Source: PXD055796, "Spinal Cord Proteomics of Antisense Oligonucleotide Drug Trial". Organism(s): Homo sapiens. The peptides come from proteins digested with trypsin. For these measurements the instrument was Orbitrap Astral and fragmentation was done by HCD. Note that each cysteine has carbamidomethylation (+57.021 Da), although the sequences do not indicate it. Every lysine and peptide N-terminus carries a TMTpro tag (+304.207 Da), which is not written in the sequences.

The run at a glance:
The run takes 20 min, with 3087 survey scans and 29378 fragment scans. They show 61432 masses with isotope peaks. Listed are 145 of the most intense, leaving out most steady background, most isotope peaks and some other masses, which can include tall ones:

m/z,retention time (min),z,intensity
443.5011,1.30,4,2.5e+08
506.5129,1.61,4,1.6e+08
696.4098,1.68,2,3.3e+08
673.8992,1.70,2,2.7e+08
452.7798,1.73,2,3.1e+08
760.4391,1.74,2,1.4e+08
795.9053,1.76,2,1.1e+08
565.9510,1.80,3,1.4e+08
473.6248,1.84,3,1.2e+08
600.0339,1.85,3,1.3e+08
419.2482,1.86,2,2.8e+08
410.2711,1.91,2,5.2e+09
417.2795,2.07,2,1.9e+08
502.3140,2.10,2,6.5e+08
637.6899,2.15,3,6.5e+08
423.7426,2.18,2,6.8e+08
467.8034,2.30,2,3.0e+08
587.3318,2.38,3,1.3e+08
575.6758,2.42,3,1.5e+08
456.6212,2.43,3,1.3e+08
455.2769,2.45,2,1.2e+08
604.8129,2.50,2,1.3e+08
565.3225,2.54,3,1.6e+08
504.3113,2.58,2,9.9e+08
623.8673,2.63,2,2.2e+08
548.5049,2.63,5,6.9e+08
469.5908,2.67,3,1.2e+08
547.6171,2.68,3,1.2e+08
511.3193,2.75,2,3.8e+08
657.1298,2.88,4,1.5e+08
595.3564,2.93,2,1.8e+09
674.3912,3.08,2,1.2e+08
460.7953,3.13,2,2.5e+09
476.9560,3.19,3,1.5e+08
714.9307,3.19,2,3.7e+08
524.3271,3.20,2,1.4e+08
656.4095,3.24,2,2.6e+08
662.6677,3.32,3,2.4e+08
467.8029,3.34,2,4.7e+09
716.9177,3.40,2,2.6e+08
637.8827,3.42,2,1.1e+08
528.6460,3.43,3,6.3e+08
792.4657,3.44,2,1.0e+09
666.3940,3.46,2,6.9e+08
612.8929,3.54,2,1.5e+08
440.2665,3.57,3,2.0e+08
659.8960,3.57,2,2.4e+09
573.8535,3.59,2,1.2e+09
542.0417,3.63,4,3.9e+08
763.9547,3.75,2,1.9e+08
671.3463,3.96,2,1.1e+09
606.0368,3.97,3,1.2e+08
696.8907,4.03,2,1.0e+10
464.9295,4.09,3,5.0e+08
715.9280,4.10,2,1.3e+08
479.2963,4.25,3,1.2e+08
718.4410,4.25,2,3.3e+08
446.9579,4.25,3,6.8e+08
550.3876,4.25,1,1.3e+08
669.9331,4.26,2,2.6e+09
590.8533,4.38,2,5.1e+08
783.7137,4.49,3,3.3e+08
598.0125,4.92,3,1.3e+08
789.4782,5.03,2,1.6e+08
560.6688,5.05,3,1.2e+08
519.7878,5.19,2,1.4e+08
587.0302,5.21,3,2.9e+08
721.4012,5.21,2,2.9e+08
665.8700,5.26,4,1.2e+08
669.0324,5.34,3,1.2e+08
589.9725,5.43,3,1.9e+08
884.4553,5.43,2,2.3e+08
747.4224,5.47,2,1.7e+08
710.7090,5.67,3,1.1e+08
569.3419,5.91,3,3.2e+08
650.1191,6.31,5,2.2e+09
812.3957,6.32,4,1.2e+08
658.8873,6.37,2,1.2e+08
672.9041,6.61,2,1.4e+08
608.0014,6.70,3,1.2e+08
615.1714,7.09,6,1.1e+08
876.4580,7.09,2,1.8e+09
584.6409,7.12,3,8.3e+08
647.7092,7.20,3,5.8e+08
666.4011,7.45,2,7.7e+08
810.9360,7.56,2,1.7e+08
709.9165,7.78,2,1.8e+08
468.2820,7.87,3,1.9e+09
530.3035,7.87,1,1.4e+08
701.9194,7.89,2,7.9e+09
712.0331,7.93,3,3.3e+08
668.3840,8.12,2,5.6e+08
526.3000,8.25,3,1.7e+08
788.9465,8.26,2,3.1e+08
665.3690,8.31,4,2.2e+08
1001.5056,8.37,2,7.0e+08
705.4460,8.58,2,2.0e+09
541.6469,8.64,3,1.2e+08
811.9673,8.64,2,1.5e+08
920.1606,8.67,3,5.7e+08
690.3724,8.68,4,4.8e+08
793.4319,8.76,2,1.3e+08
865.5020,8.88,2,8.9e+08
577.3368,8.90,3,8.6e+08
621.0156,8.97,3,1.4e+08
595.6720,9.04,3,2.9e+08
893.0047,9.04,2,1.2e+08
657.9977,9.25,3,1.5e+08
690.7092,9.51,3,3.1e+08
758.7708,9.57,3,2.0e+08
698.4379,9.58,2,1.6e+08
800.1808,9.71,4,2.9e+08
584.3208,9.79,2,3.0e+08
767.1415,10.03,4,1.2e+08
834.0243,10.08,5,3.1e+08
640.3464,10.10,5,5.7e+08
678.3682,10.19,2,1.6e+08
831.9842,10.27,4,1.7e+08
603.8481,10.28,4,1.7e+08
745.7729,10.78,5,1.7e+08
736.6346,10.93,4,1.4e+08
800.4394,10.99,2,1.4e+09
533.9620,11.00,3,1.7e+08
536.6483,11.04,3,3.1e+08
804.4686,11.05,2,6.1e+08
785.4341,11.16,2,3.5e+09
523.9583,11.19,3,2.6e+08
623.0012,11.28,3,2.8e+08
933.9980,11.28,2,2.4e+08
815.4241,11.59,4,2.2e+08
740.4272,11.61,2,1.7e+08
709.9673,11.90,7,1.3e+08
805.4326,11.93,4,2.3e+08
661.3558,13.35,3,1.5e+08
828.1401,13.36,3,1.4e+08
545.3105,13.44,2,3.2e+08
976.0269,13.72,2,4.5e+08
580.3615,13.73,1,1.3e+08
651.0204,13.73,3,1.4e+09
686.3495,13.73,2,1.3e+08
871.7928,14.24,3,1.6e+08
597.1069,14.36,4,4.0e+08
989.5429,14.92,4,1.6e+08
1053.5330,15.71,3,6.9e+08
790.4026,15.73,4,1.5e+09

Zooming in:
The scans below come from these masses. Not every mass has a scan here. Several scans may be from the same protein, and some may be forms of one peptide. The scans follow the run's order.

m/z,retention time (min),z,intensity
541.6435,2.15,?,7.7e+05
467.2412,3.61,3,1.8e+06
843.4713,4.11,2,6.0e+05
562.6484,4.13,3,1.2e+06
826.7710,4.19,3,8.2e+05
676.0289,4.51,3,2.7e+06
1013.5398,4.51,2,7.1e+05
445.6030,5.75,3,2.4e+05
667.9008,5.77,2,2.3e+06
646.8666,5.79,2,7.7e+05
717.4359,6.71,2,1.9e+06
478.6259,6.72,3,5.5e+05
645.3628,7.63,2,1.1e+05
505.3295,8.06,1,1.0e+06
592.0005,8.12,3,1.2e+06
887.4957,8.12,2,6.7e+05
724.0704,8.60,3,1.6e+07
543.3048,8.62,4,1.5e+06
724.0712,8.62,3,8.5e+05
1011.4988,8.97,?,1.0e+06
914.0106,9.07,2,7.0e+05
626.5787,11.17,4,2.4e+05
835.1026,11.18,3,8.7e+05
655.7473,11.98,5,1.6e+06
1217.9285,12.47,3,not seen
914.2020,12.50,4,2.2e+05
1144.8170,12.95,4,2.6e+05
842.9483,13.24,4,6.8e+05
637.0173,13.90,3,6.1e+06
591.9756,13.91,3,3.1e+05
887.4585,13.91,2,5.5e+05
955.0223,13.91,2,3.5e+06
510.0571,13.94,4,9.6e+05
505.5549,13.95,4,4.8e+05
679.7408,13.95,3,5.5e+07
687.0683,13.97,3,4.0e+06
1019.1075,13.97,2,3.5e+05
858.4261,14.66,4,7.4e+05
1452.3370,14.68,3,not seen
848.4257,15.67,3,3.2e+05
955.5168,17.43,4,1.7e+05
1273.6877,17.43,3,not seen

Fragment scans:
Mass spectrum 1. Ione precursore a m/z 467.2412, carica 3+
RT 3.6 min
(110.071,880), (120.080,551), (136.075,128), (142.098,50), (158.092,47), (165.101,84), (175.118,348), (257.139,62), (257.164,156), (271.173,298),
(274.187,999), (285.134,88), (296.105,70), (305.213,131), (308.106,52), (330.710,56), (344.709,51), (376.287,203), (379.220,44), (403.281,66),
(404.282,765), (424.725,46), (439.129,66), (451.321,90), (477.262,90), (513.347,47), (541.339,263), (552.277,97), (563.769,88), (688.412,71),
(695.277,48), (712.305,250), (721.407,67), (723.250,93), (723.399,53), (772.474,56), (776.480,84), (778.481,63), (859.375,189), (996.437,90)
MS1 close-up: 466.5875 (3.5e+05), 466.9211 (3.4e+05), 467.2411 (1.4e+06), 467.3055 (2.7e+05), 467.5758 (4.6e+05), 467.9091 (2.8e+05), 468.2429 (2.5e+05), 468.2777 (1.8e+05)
Fragment ions: 175.118 [y(1)], 274.187 [y(2)], 552.277 [y(4)], 712.305 [y(5)], 859.375 [y(6)], 996.437 [y(7)], 404.282 [b(1)], 541.339 [b(2)], 271.173 [b(2)(2+)], 688.412 [b(3)], 344.709 [b(3)(2+)], 424.725 [b(4)(2+)], 563.769 [b(6)(2+)], 158.092 [y(1)-NH3], 257.164 [y(2)-NH3], 695.277 [y(5)-NH3], 376.287 [a(1)], 513.347 [a(2)], 257.139 [internal-HF-CO], 285.134 [internal-HF], 308.106 [internal-FC], 439.129 [internal-CYD], 110.071 [Imm-H], 120.080 [Imm-F], 136.075 [Imm-Y], 305.213 [cleaved tag]
Assignment: VHFCYDVR
Probability: 0.99

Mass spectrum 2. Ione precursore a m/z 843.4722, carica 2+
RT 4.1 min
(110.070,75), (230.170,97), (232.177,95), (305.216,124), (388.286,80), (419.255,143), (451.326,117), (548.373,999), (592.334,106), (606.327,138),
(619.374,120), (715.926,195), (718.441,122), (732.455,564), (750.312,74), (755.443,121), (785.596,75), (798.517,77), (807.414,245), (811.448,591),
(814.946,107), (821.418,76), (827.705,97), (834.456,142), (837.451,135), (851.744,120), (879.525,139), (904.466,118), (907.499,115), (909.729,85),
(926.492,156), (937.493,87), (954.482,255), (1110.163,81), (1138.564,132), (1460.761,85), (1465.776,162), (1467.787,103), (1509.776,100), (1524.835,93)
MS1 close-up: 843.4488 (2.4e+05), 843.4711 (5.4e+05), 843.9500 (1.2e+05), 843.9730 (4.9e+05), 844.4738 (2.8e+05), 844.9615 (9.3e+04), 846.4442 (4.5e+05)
Fragment ions: 548.373 [y(2)], 732.455 [y(4)], 879.525 [y(5)], 592.334 [b(3)], 807.414 [b(5)], 954.482 [b(6)], 1138.564 [b(8)], 926.492 [a(6)], 834.456 [p-H2O(2+)], 305.216 [cleaved tag]
Assignment: GTENTFPSPK
Probability: 0.99

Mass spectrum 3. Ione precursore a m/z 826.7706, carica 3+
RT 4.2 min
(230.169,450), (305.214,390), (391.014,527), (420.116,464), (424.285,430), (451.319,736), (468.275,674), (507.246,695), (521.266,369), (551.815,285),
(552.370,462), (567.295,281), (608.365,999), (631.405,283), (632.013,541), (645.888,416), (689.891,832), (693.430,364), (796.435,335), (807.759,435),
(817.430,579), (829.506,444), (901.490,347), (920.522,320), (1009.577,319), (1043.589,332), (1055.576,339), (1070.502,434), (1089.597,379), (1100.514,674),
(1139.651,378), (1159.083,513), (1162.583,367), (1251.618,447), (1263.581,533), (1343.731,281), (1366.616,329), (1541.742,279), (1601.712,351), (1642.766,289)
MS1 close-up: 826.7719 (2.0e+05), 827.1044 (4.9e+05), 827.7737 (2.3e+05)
Fragment ions: 451.319 [y(1)], 552.370 [y(2)], 796.435 [y(4)], 507.246 [y(6)(2+)], 1100.514 [y(7)], 1263.581 [y(8)], 551.815 [b(4)(2+)], 608.365 [b(5)(2+)], 689.891 [b(6)(2+)], 420.116 [internal-SCGD], 305.214 [cleaved tag]
Assignment: KSDYLYSCGDETK
Probability: 0.99

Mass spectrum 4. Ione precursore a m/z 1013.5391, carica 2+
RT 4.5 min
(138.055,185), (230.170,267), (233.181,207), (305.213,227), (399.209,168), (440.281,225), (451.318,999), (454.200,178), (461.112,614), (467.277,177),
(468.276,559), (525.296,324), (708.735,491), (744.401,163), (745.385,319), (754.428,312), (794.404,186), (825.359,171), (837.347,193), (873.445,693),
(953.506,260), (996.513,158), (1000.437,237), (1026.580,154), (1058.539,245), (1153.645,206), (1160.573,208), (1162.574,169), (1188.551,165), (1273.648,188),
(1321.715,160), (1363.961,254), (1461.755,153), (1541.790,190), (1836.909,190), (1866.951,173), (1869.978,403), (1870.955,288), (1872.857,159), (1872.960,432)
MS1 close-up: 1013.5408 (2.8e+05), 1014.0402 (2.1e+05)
Fragment ions: 451.318 [y(1)], 754.428 [y(4)], 1153.645 [y(9)], 468.276 [b(1)], 525.296 [b(2)], 745.385 [b(4)], 873.445 [b(5)], 1058.539 [b(8)], 1321.715 [y(11)-NH3], 1541.790 [y(13)-NH3], 440.281 [a(1)], 305.213 [cleaved tag]
Assignment: YGYGQGAGTLSTDK
Probability: 0.99

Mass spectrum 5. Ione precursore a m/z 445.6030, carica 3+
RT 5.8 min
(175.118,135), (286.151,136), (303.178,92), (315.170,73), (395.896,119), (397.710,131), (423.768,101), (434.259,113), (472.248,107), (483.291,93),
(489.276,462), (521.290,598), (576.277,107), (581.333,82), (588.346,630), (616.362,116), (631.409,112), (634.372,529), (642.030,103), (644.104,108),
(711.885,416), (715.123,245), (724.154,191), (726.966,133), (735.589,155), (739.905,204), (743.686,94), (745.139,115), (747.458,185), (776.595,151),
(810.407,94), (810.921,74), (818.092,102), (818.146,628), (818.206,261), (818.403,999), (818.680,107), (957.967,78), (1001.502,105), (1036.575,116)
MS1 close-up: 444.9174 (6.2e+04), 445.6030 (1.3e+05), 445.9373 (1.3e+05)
Fragment ions: 175.118 [y(1)], 303.178 [y(2)], 489.276 [y(4)], 588.346 [y(5)], 434.259 [b(1)], 521.290 [b(2)], 634.372 [b(3)], 747.458 [b(4)], 286.151 [y(2)-NH3], 472.248 [y(4)-NH3], 616.362 [b(3)-H2O]
Assignment: ESLLVSVQR
Probability: 0.99

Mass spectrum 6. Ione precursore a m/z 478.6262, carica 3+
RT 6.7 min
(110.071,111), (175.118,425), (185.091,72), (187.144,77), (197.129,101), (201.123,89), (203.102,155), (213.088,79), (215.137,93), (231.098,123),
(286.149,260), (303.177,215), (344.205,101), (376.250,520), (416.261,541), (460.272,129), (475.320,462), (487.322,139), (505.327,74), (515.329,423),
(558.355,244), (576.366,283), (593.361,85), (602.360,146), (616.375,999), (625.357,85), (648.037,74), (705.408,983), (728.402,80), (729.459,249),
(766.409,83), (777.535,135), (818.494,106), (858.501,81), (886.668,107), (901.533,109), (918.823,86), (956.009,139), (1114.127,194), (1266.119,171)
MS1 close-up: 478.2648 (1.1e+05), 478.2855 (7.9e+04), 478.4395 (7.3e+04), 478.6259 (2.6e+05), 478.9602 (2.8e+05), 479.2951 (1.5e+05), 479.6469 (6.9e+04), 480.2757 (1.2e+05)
Fragment ions: 175.118 [y(1)], 303.177 [y(2)], 416.261 [y(3)], 515.329 [y(4)], 616.375 [y(5)], 729.459 [y(6)], 858.501 [y(7)], 376.250 [b(1)], 475.320 [b(2)], 576.366 [b(3)], 705.408 [b(4)], 818.494 [b(5)], 286.149 [y(2)-NH3], 558.355 [b(3)-H2O], 901.533 [b(6)-H2O], 187.144 [internal-LT-CO], 197.129 [internal-LT-H2O], 201.123 [internal-VT], 203.102 [internal-TE-CO], 213.088 [internal-TE-H2O], 215.137 [internal-LT], 231.098 [internal-TE]
Assignment: AVTELTVIQR
Probability: 0.99

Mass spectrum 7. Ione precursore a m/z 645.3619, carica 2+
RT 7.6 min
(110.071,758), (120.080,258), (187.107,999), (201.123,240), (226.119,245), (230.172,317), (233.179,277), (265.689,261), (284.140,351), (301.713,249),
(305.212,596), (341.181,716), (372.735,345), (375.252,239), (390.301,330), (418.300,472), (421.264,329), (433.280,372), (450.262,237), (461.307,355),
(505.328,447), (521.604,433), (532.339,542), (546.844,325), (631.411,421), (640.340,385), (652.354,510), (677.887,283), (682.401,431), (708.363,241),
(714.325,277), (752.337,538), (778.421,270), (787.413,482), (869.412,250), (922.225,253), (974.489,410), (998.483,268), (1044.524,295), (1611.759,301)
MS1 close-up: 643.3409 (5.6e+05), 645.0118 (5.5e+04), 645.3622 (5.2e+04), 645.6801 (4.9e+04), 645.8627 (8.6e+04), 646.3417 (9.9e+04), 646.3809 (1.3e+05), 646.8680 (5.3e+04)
Fragment ions: 187.107 [y(2)], 341.181 [y(4)], 433.280 [b(1)], 532.339 [b(2)], 631.411 [b(3)], 226.119 [y(3)-H2O], 120.080 [Imm-F], 305.212 [cleaved tag]
Assignment: QVVNFGPGPA
Probability: 0.98

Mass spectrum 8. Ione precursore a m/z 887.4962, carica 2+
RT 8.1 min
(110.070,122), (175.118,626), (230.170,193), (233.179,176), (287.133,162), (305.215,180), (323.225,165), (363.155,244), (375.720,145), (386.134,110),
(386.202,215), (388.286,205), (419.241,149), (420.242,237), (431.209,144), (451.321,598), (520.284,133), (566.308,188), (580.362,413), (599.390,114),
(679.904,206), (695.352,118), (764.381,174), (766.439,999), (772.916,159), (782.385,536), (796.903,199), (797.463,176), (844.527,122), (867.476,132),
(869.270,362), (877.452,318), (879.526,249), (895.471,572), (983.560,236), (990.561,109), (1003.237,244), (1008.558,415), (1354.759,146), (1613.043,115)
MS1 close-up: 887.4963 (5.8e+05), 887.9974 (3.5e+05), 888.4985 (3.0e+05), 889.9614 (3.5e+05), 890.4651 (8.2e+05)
Fragment ions: 451.321 [y(1)], 580.362 [y(2)], 766.439 [y(3)], 879.526 [y(4)], 1354.759 [y(9)], 420.242 [b(1)], 695.352 [b(4)], 782.385 [b(5)], 895.471 [b(6)], 1008.558 [b(7)], 764.381 [b(5)-H2O], 877.452 [b(6)-H2O], 566.308 [a(3)], 867.476 [a(6)], 305.215 [cleaved tag]
Assignment: DSSTSLIWEK
Probability: 0.99

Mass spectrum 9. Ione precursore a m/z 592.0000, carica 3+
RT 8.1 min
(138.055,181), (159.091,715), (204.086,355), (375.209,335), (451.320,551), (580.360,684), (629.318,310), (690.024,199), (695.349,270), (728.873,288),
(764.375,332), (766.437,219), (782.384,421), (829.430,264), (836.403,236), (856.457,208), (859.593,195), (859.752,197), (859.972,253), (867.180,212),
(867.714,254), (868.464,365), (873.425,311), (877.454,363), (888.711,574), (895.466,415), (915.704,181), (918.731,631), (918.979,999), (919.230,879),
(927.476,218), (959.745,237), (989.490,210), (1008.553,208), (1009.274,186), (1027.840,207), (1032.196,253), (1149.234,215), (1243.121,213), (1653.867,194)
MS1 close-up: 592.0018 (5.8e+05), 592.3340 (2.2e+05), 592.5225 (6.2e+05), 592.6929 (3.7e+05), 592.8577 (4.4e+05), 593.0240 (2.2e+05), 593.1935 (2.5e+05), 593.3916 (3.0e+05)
Same neutral mass as scan 8, in a different charge state and at about the same time. The peaks in common include that scan's b(4), b(5), b(6), b(7), y(1), y(2) and y(3).
Fragment ions: 451.320 [y(1)], 580.360 [y(2)], 766.437 [y(3)], 695.349 [b(4)], 782.384 [b(5)], 895.466 [b(6)], 1008.553 [b(7)], 375.209 [y(3)-NH3(2+)], 764.375 [b(5)-H2O], 877.454 [b(6)-H2O], 159.091 [Imm-W]
Assignment: DSSTSLIWEK
Probability: 0.99

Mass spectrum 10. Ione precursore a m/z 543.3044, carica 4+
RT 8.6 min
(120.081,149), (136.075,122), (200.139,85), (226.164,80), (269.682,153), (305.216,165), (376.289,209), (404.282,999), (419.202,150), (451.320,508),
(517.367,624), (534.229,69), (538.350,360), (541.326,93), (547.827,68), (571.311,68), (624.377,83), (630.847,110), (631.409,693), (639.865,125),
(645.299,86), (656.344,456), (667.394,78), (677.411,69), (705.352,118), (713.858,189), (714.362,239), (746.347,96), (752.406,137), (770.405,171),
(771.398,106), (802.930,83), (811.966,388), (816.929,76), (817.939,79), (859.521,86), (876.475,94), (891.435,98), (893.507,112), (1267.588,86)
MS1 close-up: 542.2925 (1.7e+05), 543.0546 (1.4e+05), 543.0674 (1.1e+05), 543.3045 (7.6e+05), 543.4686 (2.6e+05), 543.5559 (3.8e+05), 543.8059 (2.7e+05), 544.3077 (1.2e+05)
Fragment ions: 451.320 [y(1)], 226.164 [y(1)(2+)], 538.350 [y(2)], 269.682 [y(2)(2+)], 667.394 [y(3)], 656.344 [y(8)(2+)], 713.858 [y(9)(2+)], 770.405 [y(10)(2+)], 404.282 [b(1)], 517.367 [b(2)], 631.409 [b(3)], 859.521 [b(5)], 752.406 [b(10)(2+)], 816.929 [b(11)(2+)], 876.475 [y(5)-NH3], 705.352 [y(9)-NH3(2+)], 630.847 [b(8)-NH3(2+)], 376.289 [a(1)], 419.202 [internal-DFR], 534.229 [internal-DFRD], 120.081 [Imm-F], 305.216 [cleaved tag], 714.362 [y(9)(2+) 13C]
Assignment: VINIDFRDPEESK
Probability: 0.99

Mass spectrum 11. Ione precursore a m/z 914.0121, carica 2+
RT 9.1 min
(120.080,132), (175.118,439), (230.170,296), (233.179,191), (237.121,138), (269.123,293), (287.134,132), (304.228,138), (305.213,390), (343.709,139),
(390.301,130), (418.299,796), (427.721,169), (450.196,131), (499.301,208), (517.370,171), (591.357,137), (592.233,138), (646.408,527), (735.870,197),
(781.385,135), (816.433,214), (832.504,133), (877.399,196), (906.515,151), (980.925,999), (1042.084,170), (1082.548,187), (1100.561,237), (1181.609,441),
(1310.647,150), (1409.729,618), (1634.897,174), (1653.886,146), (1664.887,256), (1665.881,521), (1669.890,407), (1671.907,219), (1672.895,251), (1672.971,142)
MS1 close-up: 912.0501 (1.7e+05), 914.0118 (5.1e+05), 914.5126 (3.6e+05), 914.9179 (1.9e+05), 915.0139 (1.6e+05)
Fragment ions: 175.118 [y(1)], 781.385 [y(7)], 1082.548 [y(10)], 1181.609 [y(11)], 1310.647 [y(12)], 1409.729 [y(13)], 418.299 [b(1)], 517.370 [b(2)], 646.408 [b(3)], 832.504 [b(5)], 287.134 [y(2)-NH3], 450.196 [y(3)-NH3], 1634.897 [b(13)-H2O], 390.301 [a(1)], 305.213 [cleaved tag]
Assignment: LVEVSTIGGVTYER
Probability: 0.99

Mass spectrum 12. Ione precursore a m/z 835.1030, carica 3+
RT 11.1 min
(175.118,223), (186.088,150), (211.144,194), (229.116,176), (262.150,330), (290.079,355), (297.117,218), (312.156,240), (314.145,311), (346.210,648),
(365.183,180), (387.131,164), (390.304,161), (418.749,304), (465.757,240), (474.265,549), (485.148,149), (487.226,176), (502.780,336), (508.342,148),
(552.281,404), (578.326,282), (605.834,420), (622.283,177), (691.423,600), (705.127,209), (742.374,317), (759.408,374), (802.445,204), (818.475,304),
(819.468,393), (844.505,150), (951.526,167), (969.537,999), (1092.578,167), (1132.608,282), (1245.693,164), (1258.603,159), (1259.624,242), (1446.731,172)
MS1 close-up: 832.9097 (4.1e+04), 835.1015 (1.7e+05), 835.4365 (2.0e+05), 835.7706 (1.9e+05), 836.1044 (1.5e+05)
Fragment ions: 175.118 [y(1)], 262.150 [y(2)], 759.408 [y(7)], 969.537 [y(9)], 1258.603 [y(11)], 578.326 [b(2)], 819.468 [b(4)], 1132.608 [b(7)], 1245.693 [b(8)], 742.374 [y(7)-NH3], 951.526 [y(9)-H2O], 802.445 [b(4)-NH3], 390.304 [a(1)], 186.088 [internal-QG], 211.144 [internal-PL], 290.079 [internal-CE], 314.145 [internal-QQG], 387.131 [internal-CEP]
Assignment: LCLQQGQLCEPLPSLAESR
Probability: 0.99

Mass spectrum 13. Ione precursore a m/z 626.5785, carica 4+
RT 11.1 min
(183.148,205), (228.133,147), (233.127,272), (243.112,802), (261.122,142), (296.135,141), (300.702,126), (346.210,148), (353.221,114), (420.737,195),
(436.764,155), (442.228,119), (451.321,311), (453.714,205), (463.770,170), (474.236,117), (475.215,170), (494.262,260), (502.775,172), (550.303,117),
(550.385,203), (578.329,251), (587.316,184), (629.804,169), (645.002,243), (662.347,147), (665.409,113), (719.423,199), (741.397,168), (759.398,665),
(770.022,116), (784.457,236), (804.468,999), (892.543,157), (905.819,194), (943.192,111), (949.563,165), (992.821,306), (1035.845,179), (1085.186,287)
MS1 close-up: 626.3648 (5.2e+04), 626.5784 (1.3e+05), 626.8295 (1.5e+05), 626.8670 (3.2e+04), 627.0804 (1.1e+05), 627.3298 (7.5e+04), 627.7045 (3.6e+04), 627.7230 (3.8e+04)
Fragment ions: 662.347 [y(6)], 759.398 [y(7)], 629.804 [y(11)(2+)], 578.329 [b(2)], 741.397 [y(7)-H2O]
Assignment: LCLQQGQLCEPLPSLAESR
Probability: 0.60

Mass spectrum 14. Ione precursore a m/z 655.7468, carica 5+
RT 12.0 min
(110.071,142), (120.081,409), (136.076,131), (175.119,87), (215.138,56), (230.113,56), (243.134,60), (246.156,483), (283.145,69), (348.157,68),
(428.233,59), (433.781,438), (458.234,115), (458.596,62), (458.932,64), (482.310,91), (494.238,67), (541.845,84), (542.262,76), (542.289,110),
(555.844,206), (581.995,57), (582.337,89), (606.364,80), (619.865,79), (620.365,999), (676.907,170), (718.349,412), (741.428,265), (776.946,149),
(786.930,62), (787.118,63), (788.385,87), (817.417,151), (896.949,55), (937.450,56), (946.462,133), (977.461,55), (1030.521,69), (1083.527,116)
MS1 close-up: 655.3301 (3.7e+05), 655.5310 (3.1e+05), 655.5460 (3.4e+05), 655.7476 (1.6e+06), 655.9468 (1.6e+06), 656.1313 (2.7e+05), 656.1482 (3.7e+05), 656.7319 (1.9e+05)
Fragment ions: 175.119 [y(1)], 246.156 [y(2)], 458.234 [y(4)], 718.349 [y(6)], 817.417 [y(7)], 946.462 [y(8)], 1083.527 [y(9)], 542.262 [y(9)(2+)], 433.781 [b(2)(2+)], 482.310 [b(3)(2+)], 555.844 [b(4)(2+)], 620.365 [b(5)(2+)], 676.907 [b(6)(2+)], 741.428 [b(7)(2+)], 776.946 [b(8)(2+)], 215.138 [internal-EL-CO], 243.134 [internal-EL], 348.157 [internal-EAF], 494.238 [internal-NLHE], 110.071 [Imm-H], 120.081 [Imm-F], 136.076 [Imm-Y]
Assignment: KEPFELEAFYTNLHEVPYPDAR at M+1
Probability: 0.98

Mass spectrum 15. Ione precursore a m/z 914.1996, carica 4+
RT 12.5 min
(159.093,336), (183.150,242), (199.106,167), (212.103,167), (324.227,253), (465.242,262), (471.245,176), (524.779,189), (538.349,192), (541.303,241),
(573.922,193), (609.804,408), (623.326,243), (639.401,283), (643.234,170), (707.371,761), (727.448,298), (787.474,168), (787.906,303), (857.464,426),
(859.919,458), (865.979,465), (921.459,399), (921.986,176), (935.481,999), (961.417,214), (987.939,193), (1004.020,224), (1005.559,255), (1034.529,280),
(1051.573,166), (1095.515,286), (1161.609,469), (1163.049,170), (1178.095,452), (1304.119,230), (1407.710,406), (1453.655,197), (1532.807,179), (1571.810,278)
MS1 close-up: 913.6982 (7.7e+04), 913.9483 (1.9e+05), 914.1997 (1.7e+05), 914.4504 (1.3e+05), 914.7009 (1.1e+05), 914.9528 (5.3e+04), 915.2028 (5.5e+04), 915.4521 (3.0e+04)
Fragment ions: 538.349 [y(2)], 639.401 [y(3)], 1407.710 [y(9)], 865.979 [y(12)(2+)], 465.242 [b(1)], 707.371 [b(3)], 935.481 [b(5)], 1095.515 [b(6)], 1453.655 [b(9)], 857.464 [y(12)-NH3(2+)], 921.986 [y(13)-NH3(2+)], 324.227 [internal-PII], 471.245 [internal-LELD], 159.093 [Imm-W]
Assignment: CLELDCWDGPNQEPIIYHGYTFTSK at M+2
Probability: 0.90

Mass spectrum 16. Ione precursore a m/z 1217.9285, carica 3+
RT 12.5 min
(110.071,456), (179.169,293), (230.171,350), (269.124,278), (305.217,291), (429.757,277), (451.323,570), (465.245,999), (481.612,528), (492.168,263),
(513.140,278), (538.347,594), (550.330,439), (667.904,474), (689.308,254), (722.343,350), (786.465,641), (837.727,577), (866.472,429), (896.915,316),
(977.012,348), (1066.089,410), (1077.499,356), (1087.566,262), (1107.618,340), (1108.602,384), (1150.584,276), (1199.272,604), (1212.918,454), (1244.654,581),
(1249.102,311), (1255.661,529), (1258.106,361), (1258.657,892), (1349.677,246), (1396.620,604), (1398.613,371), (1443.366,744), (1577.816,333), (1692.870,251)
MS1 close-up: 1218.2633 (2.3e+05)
Fragment ions: 451.323 [y(1)], 538.347 [y(2)], 786.465 [y(4)], 1107.618 [y(7)], 1244.654 [y(8)], 465.245 [b(1)], 1396.620 [b(8)], 1077.499 [b(6)-H2O], 550.330 [a(2)], 269.124 [internal-GPN], 110.071 [Imm-H], 305.217 [cleaved tag]
Assignment: CLELDCWDGPNQEPIIYHGYTFTSK
Probability: 0.90

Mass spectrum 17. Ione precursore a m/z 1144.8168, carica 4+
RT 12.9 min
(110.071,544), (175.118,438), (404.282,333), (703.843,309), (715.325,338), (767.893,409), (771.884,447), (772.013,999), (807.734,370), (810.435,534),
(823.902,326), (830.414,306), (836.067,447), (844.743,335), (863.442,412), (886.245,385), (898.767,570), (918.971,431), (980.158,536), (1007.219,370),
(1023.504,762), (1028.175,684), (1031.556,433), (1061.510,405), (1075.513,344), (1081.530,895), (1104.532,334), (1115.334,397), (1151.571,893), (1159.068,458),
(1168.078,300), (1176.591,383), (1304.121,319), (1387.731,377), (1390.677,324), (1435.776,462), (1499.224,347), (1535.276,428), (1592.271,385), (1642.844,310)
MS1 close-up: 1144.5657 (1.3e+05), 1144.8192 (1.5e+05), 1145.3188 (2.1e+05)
Fragment ions: 175.118 [y(1)], 1023.504 [y(9)], 1151.571 [y(11)], 404.282 [b(1)], 810.435 [b(4)], 918.971 [b(13)(2+)], 980.158 [b(23)(3+)], 1061.510 [b(25)(3+)], 1499.224 [y(27)-NH3(2+)], 771.884 [b(11)-H2O(2+)], 1159.068 [b(18)-NH3(2+)], 110.071 [Imm-H]
Assignment: VYQDMGQPLSHYLVSSSHNTYLLEDQLAGPSSTEAYIR at M+2
Probability: 0.55

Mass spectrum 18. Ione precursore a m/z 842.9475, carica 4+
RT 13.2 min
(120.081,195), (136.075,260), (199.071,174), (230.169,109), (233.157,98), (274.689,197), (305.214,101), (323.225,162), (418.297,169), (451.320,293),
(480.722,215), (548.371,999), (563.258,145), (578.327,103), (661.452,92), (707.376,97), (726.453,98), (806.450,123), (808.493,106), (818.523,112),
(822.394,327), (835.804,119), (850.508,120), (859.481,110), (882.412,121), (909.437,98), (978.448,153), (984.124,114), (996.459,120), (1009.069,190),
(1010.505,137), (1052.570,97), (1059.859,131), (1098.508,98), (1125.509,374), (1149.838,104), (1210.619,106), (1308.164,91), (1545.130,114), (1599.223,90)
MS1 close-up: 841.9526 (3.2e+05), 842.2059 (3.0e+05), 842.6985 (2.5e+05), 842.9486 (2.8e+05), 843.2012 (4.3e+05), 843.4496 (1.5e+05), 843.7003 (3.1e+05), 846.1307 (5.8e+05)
Fragment ions: 451.320 [y(1)], 548.371 [y(2)], 274.689 [y(2)(2+)], 661.452 [y(3)], 808.493 [y(4)], 850.508 [y(12)(2+)], 1009.069 [y(15)(2+)], 418.297 [b(1)], 578.327 [b(2)], 707.376 [b(3)], 822.394 [b(4)], 909.437 [b(5)], 996.459 [b(6)], 1125.509 [b(7)], 978.448 [b(6)-H2O], 305.214 [cleaved tag]
Assignment: ICEDSSELLDSDALNRPLNIM[+15.9949]IPK at M+1
Probability: 0.98

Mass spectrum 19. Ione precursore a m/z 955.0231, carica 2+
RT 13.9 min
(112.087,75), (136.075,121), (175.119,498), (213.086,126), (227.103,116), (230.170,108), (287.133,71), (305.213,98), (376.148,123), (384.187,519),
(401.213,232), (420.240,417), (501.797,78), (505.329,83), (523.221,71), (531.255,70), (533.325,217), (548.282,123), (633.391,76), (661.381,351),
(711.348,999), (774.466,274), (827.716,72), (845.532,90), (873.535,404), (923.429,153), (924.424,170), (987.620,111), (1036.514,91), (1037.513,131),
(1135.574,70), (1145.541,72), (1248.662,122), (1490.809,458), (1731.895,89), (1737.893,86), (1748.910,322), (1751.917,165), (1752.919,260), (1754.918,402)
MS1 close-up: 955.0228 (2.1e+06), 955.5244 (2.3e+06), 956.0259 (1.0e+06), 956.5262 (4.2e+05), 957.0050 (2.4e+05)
Fragment ions: 175.119 [y(1)], 401.213 [y(3)], 548.282 [y(4)], 711.348 [y(5)], 923.429 [y(7)], 1036.514 [y(8)], 1135.574 [y(9)], 1248.662 [y(10)], 420.240 [b(1)], 533.325 [b(2)], 661.381 [b(3)], 774.466 [b(4)], 873.535 [b(5)], 287.133 [y(2)-NH3], 384.187 [y(3)-NH3], 531.255 [y(4)-NH3], 1490.809 [b(10)-H2O], 505.329 [a(2)], 633.391 [a(3)], 213.086 [internal-PD], 227.103 [internal-PE], 376.148 [internal-PDY], 523.221 [internal-PDYF], 112.087 [Imm-R-NH3], 136.075 [Imm-Y], 305.213 [cleaved tag], 924.424 [y(7) 13C]
Assignment: DLQLVLPDYFPER
Probability: 0.99

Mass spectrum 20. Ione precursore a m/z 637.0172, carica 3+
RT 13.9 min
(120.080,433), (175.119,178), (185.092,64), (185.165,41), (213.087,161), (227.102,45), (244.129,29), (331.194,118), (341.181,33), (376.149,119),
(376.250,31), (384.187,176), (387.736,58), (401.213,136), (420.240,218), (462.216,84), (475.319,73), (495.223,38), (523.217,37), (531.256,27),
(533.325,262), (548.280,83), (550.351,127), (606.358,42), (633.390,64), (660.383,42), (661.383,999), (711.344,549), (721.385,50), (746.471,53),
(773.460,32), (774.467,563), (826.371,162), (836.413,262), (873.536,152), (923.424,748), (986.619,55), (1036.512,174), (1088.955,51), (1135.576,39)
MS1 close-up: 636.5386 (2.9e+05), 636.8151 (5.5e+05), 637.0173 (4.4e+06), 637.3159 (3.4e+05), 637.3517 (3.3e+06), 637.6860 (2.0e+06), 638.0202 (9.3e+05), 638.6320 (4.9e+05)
Same neutral mass as scan 19, at another charge and at about the same time. Shared peaks include scan 19's b(5), y(1), y(3), y(4), y(5), y(7), y(8) and y(9).
Fragment ions: 175.119 [y(1)], 401.213 [y(3)], 548.280 [y(4)], 711.344 [y(5)], 826.371 [y(6)], 923.424 [y(7)], 462.216 [y(7)(2+)], 1036.512 [y(8)], 1135.576 [y(9)], 420.240 [b(1)], 533.325 [b(2)], 661.383 [b(3)], 774.467 [b(4)], 873.536 [b(5)], 986.619 [b(6)], 384.187 [y(3)-NH3], 531.256 [y(4)-NH3], 633.390 [a(3)], 746.471 [a(4)], 185.092 [internal-PD-CO], 213.087 [internal-PD], 227.102 [internal-PE], 376.149 [internal-PDY], 523.217 [internal-PDYF], 120.080 [Imm-F]
Assignment: DLQLVLPDYFPER
Probability: 0.99

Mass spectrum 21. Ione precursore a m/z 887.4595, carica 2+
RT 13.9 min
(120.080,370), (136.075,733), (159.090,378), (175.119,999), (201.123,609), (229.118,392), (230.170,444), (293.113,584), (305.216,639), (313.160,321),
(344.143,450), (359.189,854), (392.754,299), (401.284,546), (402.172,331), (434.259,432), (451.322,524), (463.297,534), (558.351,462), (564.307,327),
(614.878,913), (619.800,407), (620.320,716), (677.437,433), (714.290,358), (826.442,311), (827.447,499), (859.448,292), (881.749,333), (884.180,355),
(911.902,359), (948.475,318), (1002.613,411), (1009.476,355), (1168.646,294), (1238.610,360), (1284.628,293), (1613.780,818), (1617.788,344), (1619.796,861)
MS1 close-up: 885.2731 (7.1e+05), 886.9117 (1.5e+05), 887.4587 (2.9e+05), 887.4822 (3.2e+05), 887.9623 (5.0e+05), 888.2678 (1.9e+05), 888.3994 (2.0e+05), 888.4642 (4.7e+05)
Fragment ions: 175.119 [y(1)], 564.307 [y(4)], 826.442 [y(6)], 948.475 [b(5)], 463.297 [a(1)], 344.143 [internal-VED], 120.080 [Imm-F], 136.075 [Imm-Y], 159.090 [Imm-W], 305.216 [cleaved tag]
Assignment: WNVEDVYEFIR
Probability: 0.90

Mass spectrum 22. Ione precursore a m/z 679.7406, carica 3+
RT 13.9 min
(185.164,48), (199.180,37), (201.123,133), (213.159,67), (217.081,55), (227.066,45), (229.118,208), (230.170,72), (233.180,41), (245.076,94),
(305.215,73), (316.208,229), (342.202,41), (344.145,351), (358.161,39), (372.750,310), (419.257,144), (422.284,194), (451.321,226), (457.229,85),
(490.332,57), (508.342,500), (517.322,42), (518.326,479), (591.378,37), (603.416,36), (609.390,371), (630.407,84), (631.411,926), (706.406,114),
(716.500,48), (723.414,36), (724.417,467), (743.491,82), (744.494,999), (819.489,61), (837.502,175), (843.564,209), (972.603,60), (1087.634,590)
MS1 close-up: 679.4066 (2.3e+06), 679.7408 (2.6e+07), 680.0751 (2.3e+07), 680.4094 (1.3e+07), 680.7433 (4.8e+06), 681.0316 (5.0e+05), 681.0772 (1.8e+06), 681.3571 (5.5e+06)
Fragment ions: 451.321 [y(1)], 508.342 [y(2)], 609.390 [y(3)], 724.417 [y(4)], 837.502 [y(5)], 419.257 [b(1)], 518.326 [b(2)], 631.411 [b(3)], 744.494 [b(4)], 843.564 [b(5)], 972.603 [b(6)], 1087.634 [b(7)], 591.378 [y(3)-H2O], 706.406 [y(4)-H2O], 819.489 [y(5)-H2O], 490.332 [a(2)], 603.416 [a(3)], 716.500 [a(4)], 185.164 [internal-VL-CO], 201.123 [internal-VE-CO], 213.159 [internal-VL], 217.081 [internal-DT], 227.066 [internal-ED-H2O], 229.118 [internal-VE], 245.076 [internal-ED], 342.202 [internal-IVE], 344.145 [internal-VED], 358.161 [internal-EDI], 457.229 [internal-IVED], 305.215 [cleaved tag]
Assignment: NVLIVEDIIDTGK
Probability: 0.99

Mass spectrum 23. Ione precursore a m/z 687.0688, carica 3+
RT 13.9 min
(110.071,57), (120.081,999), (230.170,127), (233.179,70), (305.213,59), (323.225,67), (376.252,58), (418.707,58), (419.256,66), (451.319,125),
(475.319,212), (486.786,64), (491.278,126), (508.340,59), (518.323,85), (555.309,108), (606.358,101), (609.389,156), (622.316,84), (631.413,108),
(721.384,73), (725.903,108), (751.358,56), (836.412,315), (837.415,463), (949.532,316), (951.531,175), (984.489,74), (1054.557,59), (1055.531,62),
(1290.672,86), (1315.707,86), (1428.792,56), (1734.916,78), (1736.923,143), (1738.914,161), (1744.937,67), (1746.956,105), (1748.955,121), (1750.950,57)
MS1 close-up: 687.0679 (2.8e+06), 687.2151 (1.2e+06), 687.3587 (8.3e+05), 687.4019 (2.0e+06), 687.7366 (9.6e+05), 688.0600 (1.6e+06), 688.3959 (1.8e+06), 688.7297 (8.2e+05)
Fragment ions: 451.319 [y(1)], 508.340 [y(2)], 609.389 [y(3)], 1315.707 [y(9)], 1428.792 [y(10)], 419.256 [b(1)], 518.323 [b(2)], 631.413 [b(3)], 305.213 [cleaved tag]
Assignment: NVLIVEDIIDTGK and a sodium ion in place of a proton (+21.982 Da), position not fixed by the fragments
Probability: 0.40

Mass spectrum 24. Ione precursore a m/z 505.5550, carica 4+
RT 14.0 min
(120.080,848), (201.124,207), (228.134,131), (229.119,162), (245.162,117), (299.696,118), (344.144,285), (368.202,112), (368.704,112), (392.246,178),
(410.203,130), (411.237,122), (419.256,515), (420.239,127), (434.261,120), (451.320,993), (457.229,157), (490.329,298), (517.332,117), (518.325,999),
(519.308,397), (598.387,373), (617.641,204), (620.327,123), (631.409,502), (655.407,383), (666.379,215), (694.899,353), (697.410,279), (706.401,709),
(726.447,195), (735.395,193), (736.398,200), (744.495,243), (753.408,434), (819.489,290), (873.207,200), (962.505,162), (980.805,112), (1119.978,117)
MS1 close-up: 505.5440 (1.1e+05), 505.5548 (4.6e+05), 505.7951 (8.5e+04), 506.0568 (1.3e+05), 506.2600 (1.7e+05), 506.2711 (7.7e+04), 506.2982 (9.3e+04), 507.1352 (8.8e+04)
Fragment ions: 451.320 [y(1)], 706.401 [y(4)], 819.489 [y(5)], 694.899 [y(10)(2+)], 419.256 [b(1)], 518.325 [b(2)], 631.409 [b(3)], 744.495 [b(4)], 490.329 [a(2)], 201.124 [internal-VE-CO], 229.119 [internal-VE], 344.144 [internal-VED], 457.229 [internal-IVED]
Assignment: NVLIVEDIIDT[-18.0106]GK
Probability: 0.35
Also possible: NVLIVEDIID[-18.0106]TGK - 0.35
These differ only in where the modification sits.

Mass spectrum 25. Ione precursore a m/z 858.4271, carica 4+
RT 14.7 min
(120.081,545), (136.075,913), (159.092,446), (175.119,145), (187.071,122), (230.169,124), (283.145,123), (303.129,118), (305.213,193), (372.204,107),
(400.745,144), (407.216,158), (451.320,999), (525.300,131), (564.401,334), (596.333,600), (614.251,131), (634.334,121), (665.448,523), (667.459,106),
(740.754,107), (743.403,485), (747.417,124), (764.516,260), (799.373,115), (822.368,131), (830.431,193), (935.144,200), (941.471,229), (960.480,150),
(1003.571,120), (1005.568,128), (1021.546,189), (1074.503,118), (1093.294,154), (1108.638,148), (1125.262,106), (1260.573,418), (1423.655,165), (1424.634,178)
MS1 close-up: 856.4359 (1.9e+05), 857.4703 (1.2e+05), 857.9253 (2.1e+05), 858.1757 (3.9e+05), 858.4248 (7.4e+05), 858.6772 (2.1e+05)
Fragment ions: 451.320 [y(1)], 564.401 [y(2)], 665.448 [y(3)], 764.516 [y(4)], 525.300 [b(2)], 596.333 [b(3)], 743.403 [b(4)], 830.431 [b(5)], 1074.503 [b(7)], 1260.573 [b(9)], 941.471 [b(6)-H2O], 187.071 [internal-GE], 303.129 [internal-SASG], 120.081 [Imm-F], 136.075 [Imm-Y], 159.092 [Imm-W], 305.213 [cleaved tag]
Assignment: GYAFSEDGEYFAYGLSASGSDWVTIK at M+2
Probability: 0.90

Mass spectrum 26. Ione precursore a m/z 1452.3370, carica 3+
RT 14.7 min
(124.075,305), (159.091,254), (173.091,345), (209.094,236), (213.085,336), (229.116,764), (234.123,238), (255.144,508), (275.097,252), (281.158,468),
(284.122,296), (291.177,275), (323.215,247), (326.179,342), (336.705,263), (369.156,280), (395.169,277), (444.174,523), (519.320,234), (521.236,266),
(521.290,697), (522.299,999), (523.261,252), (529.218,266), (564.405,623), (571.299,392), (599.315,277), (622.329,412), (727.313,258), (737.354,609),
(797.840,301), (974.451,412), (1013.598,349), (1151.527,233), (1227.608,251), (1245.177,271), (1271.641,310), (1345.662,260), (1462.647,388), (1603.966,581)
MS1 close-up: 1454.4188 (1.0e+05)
Fragment ions: 523.261 [y(4)], 622.329 [y(5)], 737.354 [y(6)], 1151.527 [y(10)], 521.290 [b(2)], 159.091 [Imm-W]
Assignment: TDSSNYSPVEMWN[+0.9840]GGCQIVALNFQTPGPEMDVYQGR at M+2
Probability: 0.35
Also possible: TDSSNYSPVEMWNGGCQIVALNFQTPGPEMDVYQGR at M+3 - 0.15
The extra dalton could be deamidation or an isotope peak.

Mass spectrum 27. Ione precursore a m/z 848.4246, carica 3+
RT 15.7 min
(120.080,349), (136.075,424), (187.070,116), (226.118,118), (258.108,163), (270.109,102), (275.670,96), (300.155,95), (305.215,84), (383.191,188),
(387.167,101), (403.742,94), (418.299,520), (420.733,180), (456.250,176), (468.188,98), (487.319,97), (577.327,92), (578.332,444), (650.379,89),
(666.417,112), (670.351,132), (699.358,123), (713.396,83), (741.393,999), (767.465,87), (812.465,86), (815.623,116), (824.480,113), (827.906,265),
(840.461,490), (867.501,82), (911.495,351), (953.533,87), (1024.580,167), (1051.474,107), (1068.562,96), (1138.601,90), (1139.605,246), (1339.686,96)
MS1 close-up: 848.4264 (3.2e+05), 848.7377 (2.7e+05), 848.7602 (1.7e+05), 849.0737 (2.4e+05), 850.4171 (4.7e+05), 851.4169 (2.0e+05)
Fragment ions: no ion series assigned
Assignment: no reliable match

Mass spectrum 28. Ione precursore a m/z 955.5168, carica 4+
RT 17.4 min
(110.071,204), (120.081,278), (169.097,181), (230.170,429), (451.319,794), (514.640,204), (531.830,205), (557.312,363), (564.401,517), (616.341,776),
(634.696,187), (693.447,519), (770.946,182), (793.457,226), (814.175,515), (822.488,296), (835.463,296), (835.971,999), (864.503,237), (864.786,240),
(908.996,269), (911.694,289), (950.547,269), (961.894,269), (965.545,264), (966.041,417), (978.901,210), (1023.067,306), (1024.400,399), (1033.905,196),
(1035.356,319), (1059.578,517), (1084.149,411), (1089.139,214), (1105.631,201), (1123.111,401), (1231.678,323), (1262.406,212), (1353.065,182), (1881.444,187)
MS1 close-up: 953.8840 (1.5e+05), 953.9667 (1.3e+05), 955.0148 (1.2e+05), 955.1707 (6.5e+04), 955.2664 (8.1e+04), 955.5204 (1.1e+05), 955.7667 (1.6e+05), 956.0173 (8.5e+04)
Fragment ions: 451.319 [y(1)], 564.401 [y(2)], 693.447 [y(3)], 822.488 [y(4)], 950.547 [y(5)], 1231.678 [b(5)], 616.341 [b(5)(2+)], 770.946 [b(8)(2+)], 835.463 [b(9)(2+)], 908.996 [b(10)(2+)], 965.545 [b(11)(2+)], 1023.067 [b(12)(2+)], 120.081 [Imm-F], 835.971 [b(9)(2+) 13C], 966.041 [b(11)(2+) 13C]
Assignment: EDSYKPIVEFIDAQFEAYLQEELK at M+2
Probability: 0.90

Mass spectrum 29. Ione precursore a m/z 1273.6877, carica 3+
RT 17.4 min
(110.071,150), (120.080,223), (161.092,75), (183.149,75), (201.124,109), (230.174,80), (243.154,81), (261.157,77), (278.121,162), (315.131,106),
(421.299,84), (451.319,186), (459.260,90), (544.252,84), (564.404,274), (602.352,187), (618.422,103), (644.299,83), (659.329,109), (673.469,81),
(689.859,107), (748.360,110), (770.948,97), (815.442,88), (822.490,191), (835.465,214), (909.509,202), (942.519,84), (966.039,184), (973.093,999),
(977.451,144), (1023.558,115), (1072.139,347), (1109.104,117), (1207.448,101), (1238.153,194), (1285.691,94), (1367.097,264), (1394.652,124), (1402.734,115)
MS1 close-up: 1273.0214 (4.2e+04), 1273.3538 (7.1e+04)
Fragment ions: 451.319 [y(1)], 564.404 [y(2)], 822.490 [y(4)], 770.948 [b(8)(2+)], 835.465 [b(9)(2+)], 120.080 [Imm-F]
Assignment: EDSYKPIVEFIDAQFEAYLQEELK at M+2
Probability: 0.60

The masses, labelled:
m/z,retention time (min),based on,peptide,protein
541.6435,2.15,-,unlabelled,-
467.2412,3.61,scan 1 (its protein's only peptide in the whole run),VHFCYDVR,TMEM63C (rests on one peptide)
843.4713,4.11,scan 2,GTENTFPSPK,NDEL1
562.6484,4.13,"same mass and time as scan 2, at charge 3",GTENTFPSPK,NDEL1
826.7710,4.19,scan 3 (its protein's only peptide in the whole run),KSDYLYSCGDETK,SPRED1 (rests on one peptide)
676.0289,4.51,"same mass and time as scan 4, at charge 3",YGYGQGAGTLSTDK,CSRP1
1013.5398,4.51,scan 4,YGYGQGAGTLSTDK,CSRP1
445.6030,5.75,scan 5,ESLLVSVQR,NDEL1
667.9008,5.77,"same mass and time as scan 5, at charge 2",ESLLVSVQR,NDEL1
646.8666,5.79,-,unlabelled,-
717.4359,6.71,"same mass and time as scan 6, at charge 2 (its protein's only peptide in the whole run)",AVTELTVIQR,TMEM132E (rests on one peptide)
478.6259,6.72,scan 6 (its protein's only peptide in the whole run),AVTELTVIQR,TMEM132E (rests on one peptide)
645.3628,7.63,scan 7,QVVNFGPGPA,PSAT1
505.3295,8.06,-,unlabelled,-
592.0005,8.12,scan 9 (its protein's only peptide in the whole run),DSSTSLIWEK,FMN2 (rests on one peptide)
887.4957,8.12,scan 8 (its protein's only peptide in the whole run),DSSTSLIWEK,FMN2 (rests on one peptide)
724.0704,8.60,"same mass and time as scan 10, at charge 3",VINIDFRDPEESK,PREP
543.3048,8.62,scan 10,VINIDFRDPEESK,PREP
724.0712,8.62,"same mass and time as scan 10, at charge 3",VINIDFRDPEESK,PREP
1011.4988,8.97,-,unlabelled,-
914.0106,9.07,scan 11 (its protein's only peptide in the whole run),LVEVSTIGGVTYER,FABP6 (rests on one peptide)
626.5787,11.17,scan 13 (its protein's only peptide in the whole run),LCLQQGQLCEPLPSLAESR (uncertain),"NAPRT, if the peptide is right (rests on one peptide)"
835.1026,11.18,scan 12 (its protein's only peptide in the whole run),LCLQQGQLCEPLPSLAESR,NAPRT (rests on one peptide)
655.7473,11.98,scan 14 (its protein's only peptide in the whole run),KEPFELEAFYTNLHEVPYPDAR at M+1,HSPA4L (rests on one peptide)
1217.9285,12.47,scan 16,CLELDCWDGPNQEPIIYHGYTFTSK,PLCD1
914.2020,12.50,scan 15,CLELDCWDGPNQEPIIYHGYTFTSK at M+2,PLCD1
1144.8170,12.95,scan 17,VYQDMGQPLSHYLVSSSHNTYLLEDQLAGPSSTEAYIR at M+2 (uncertain),"PLCD1, if the peptide is right"
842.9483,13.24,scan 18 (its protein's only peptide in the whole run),ICEDSSELLDSDALNRPLNIM[+15.9949]IPK at M+1,TNPO2 (rests on one peptide)
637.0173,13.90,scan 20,DLQLVLPDYFPER,KCTD12
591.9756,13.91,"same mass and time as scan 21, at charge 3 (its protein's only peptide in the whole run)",WNVEDVYEFIR,PHC2 (rests on one peptide)
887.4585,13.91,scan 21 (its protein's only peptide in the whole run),WNVEDVYEFIR,PHC2 (rests on one peptide)
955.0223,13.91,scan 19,DLQLVLPDYFPER,KCTD12
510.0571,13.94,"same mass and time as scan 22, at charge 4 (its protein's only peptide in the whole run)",NVLIVEDIIDTGK,HPRT1 (rests on one peptide)
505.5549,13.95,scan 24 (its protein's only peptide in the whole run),NVLIVEDIIDT[-18.0106]GK (only a guess),"HPRT1, if the peptide is right (rests on one peptide)"
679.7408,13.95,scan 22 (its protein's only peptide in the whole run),NVLIVEDIIDTGK,HPRT1 (rests on one peptide)
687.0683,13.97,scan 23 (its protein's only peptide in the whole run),NVLIVEDIIDTGK with a sodium ion in place of a proton (+21.982 Da); the site is not settled (only a guess),"HPRT1, if the peptide is right (rests on one peptide)"
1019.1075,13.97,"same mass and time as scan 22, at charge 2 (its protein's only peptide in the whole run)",NVLIVEDIIDTGK,HPRT1 (rests on one peptide)
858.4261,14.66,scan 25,GYAFSEDGEYFAYGLSASGSDWVTIK at M+2,PREP
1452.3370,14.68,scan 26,TDSSNYSPVEMWN[+0.9840]GGCQIVALNFQTPGPEMDVYQGR at M+2 (only a guess),"PLCD1, if the peptide is right"
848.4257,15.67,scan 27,unlabelled,-
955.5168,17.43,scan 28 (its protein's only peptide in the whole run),EDSYKPIVEFIDAQFEAYLQEELK at M+2,SEPTIN6 (rests on one peptide)
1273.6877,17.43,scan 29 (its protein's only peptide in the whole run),EDSYKPIVEFIDAQFEAYLQEELK at M+2 (uncertain),"SEPTIN6, if the peptide is right (rests on one peptide)"

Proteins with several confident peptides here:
- Scans 2 and 5: 2 peptides of Nuclear distribution protein nudE-like 1 (NDEL1, Q9GZM8). These scans cover residues 161-169 and 224-233 of its 345 residues.
- Scans 10 and 25: 2 peptides of Prolyl endopeptidase (PREP, P48147). These scans cover residues 129-154 and 313-325 of its 710 residues.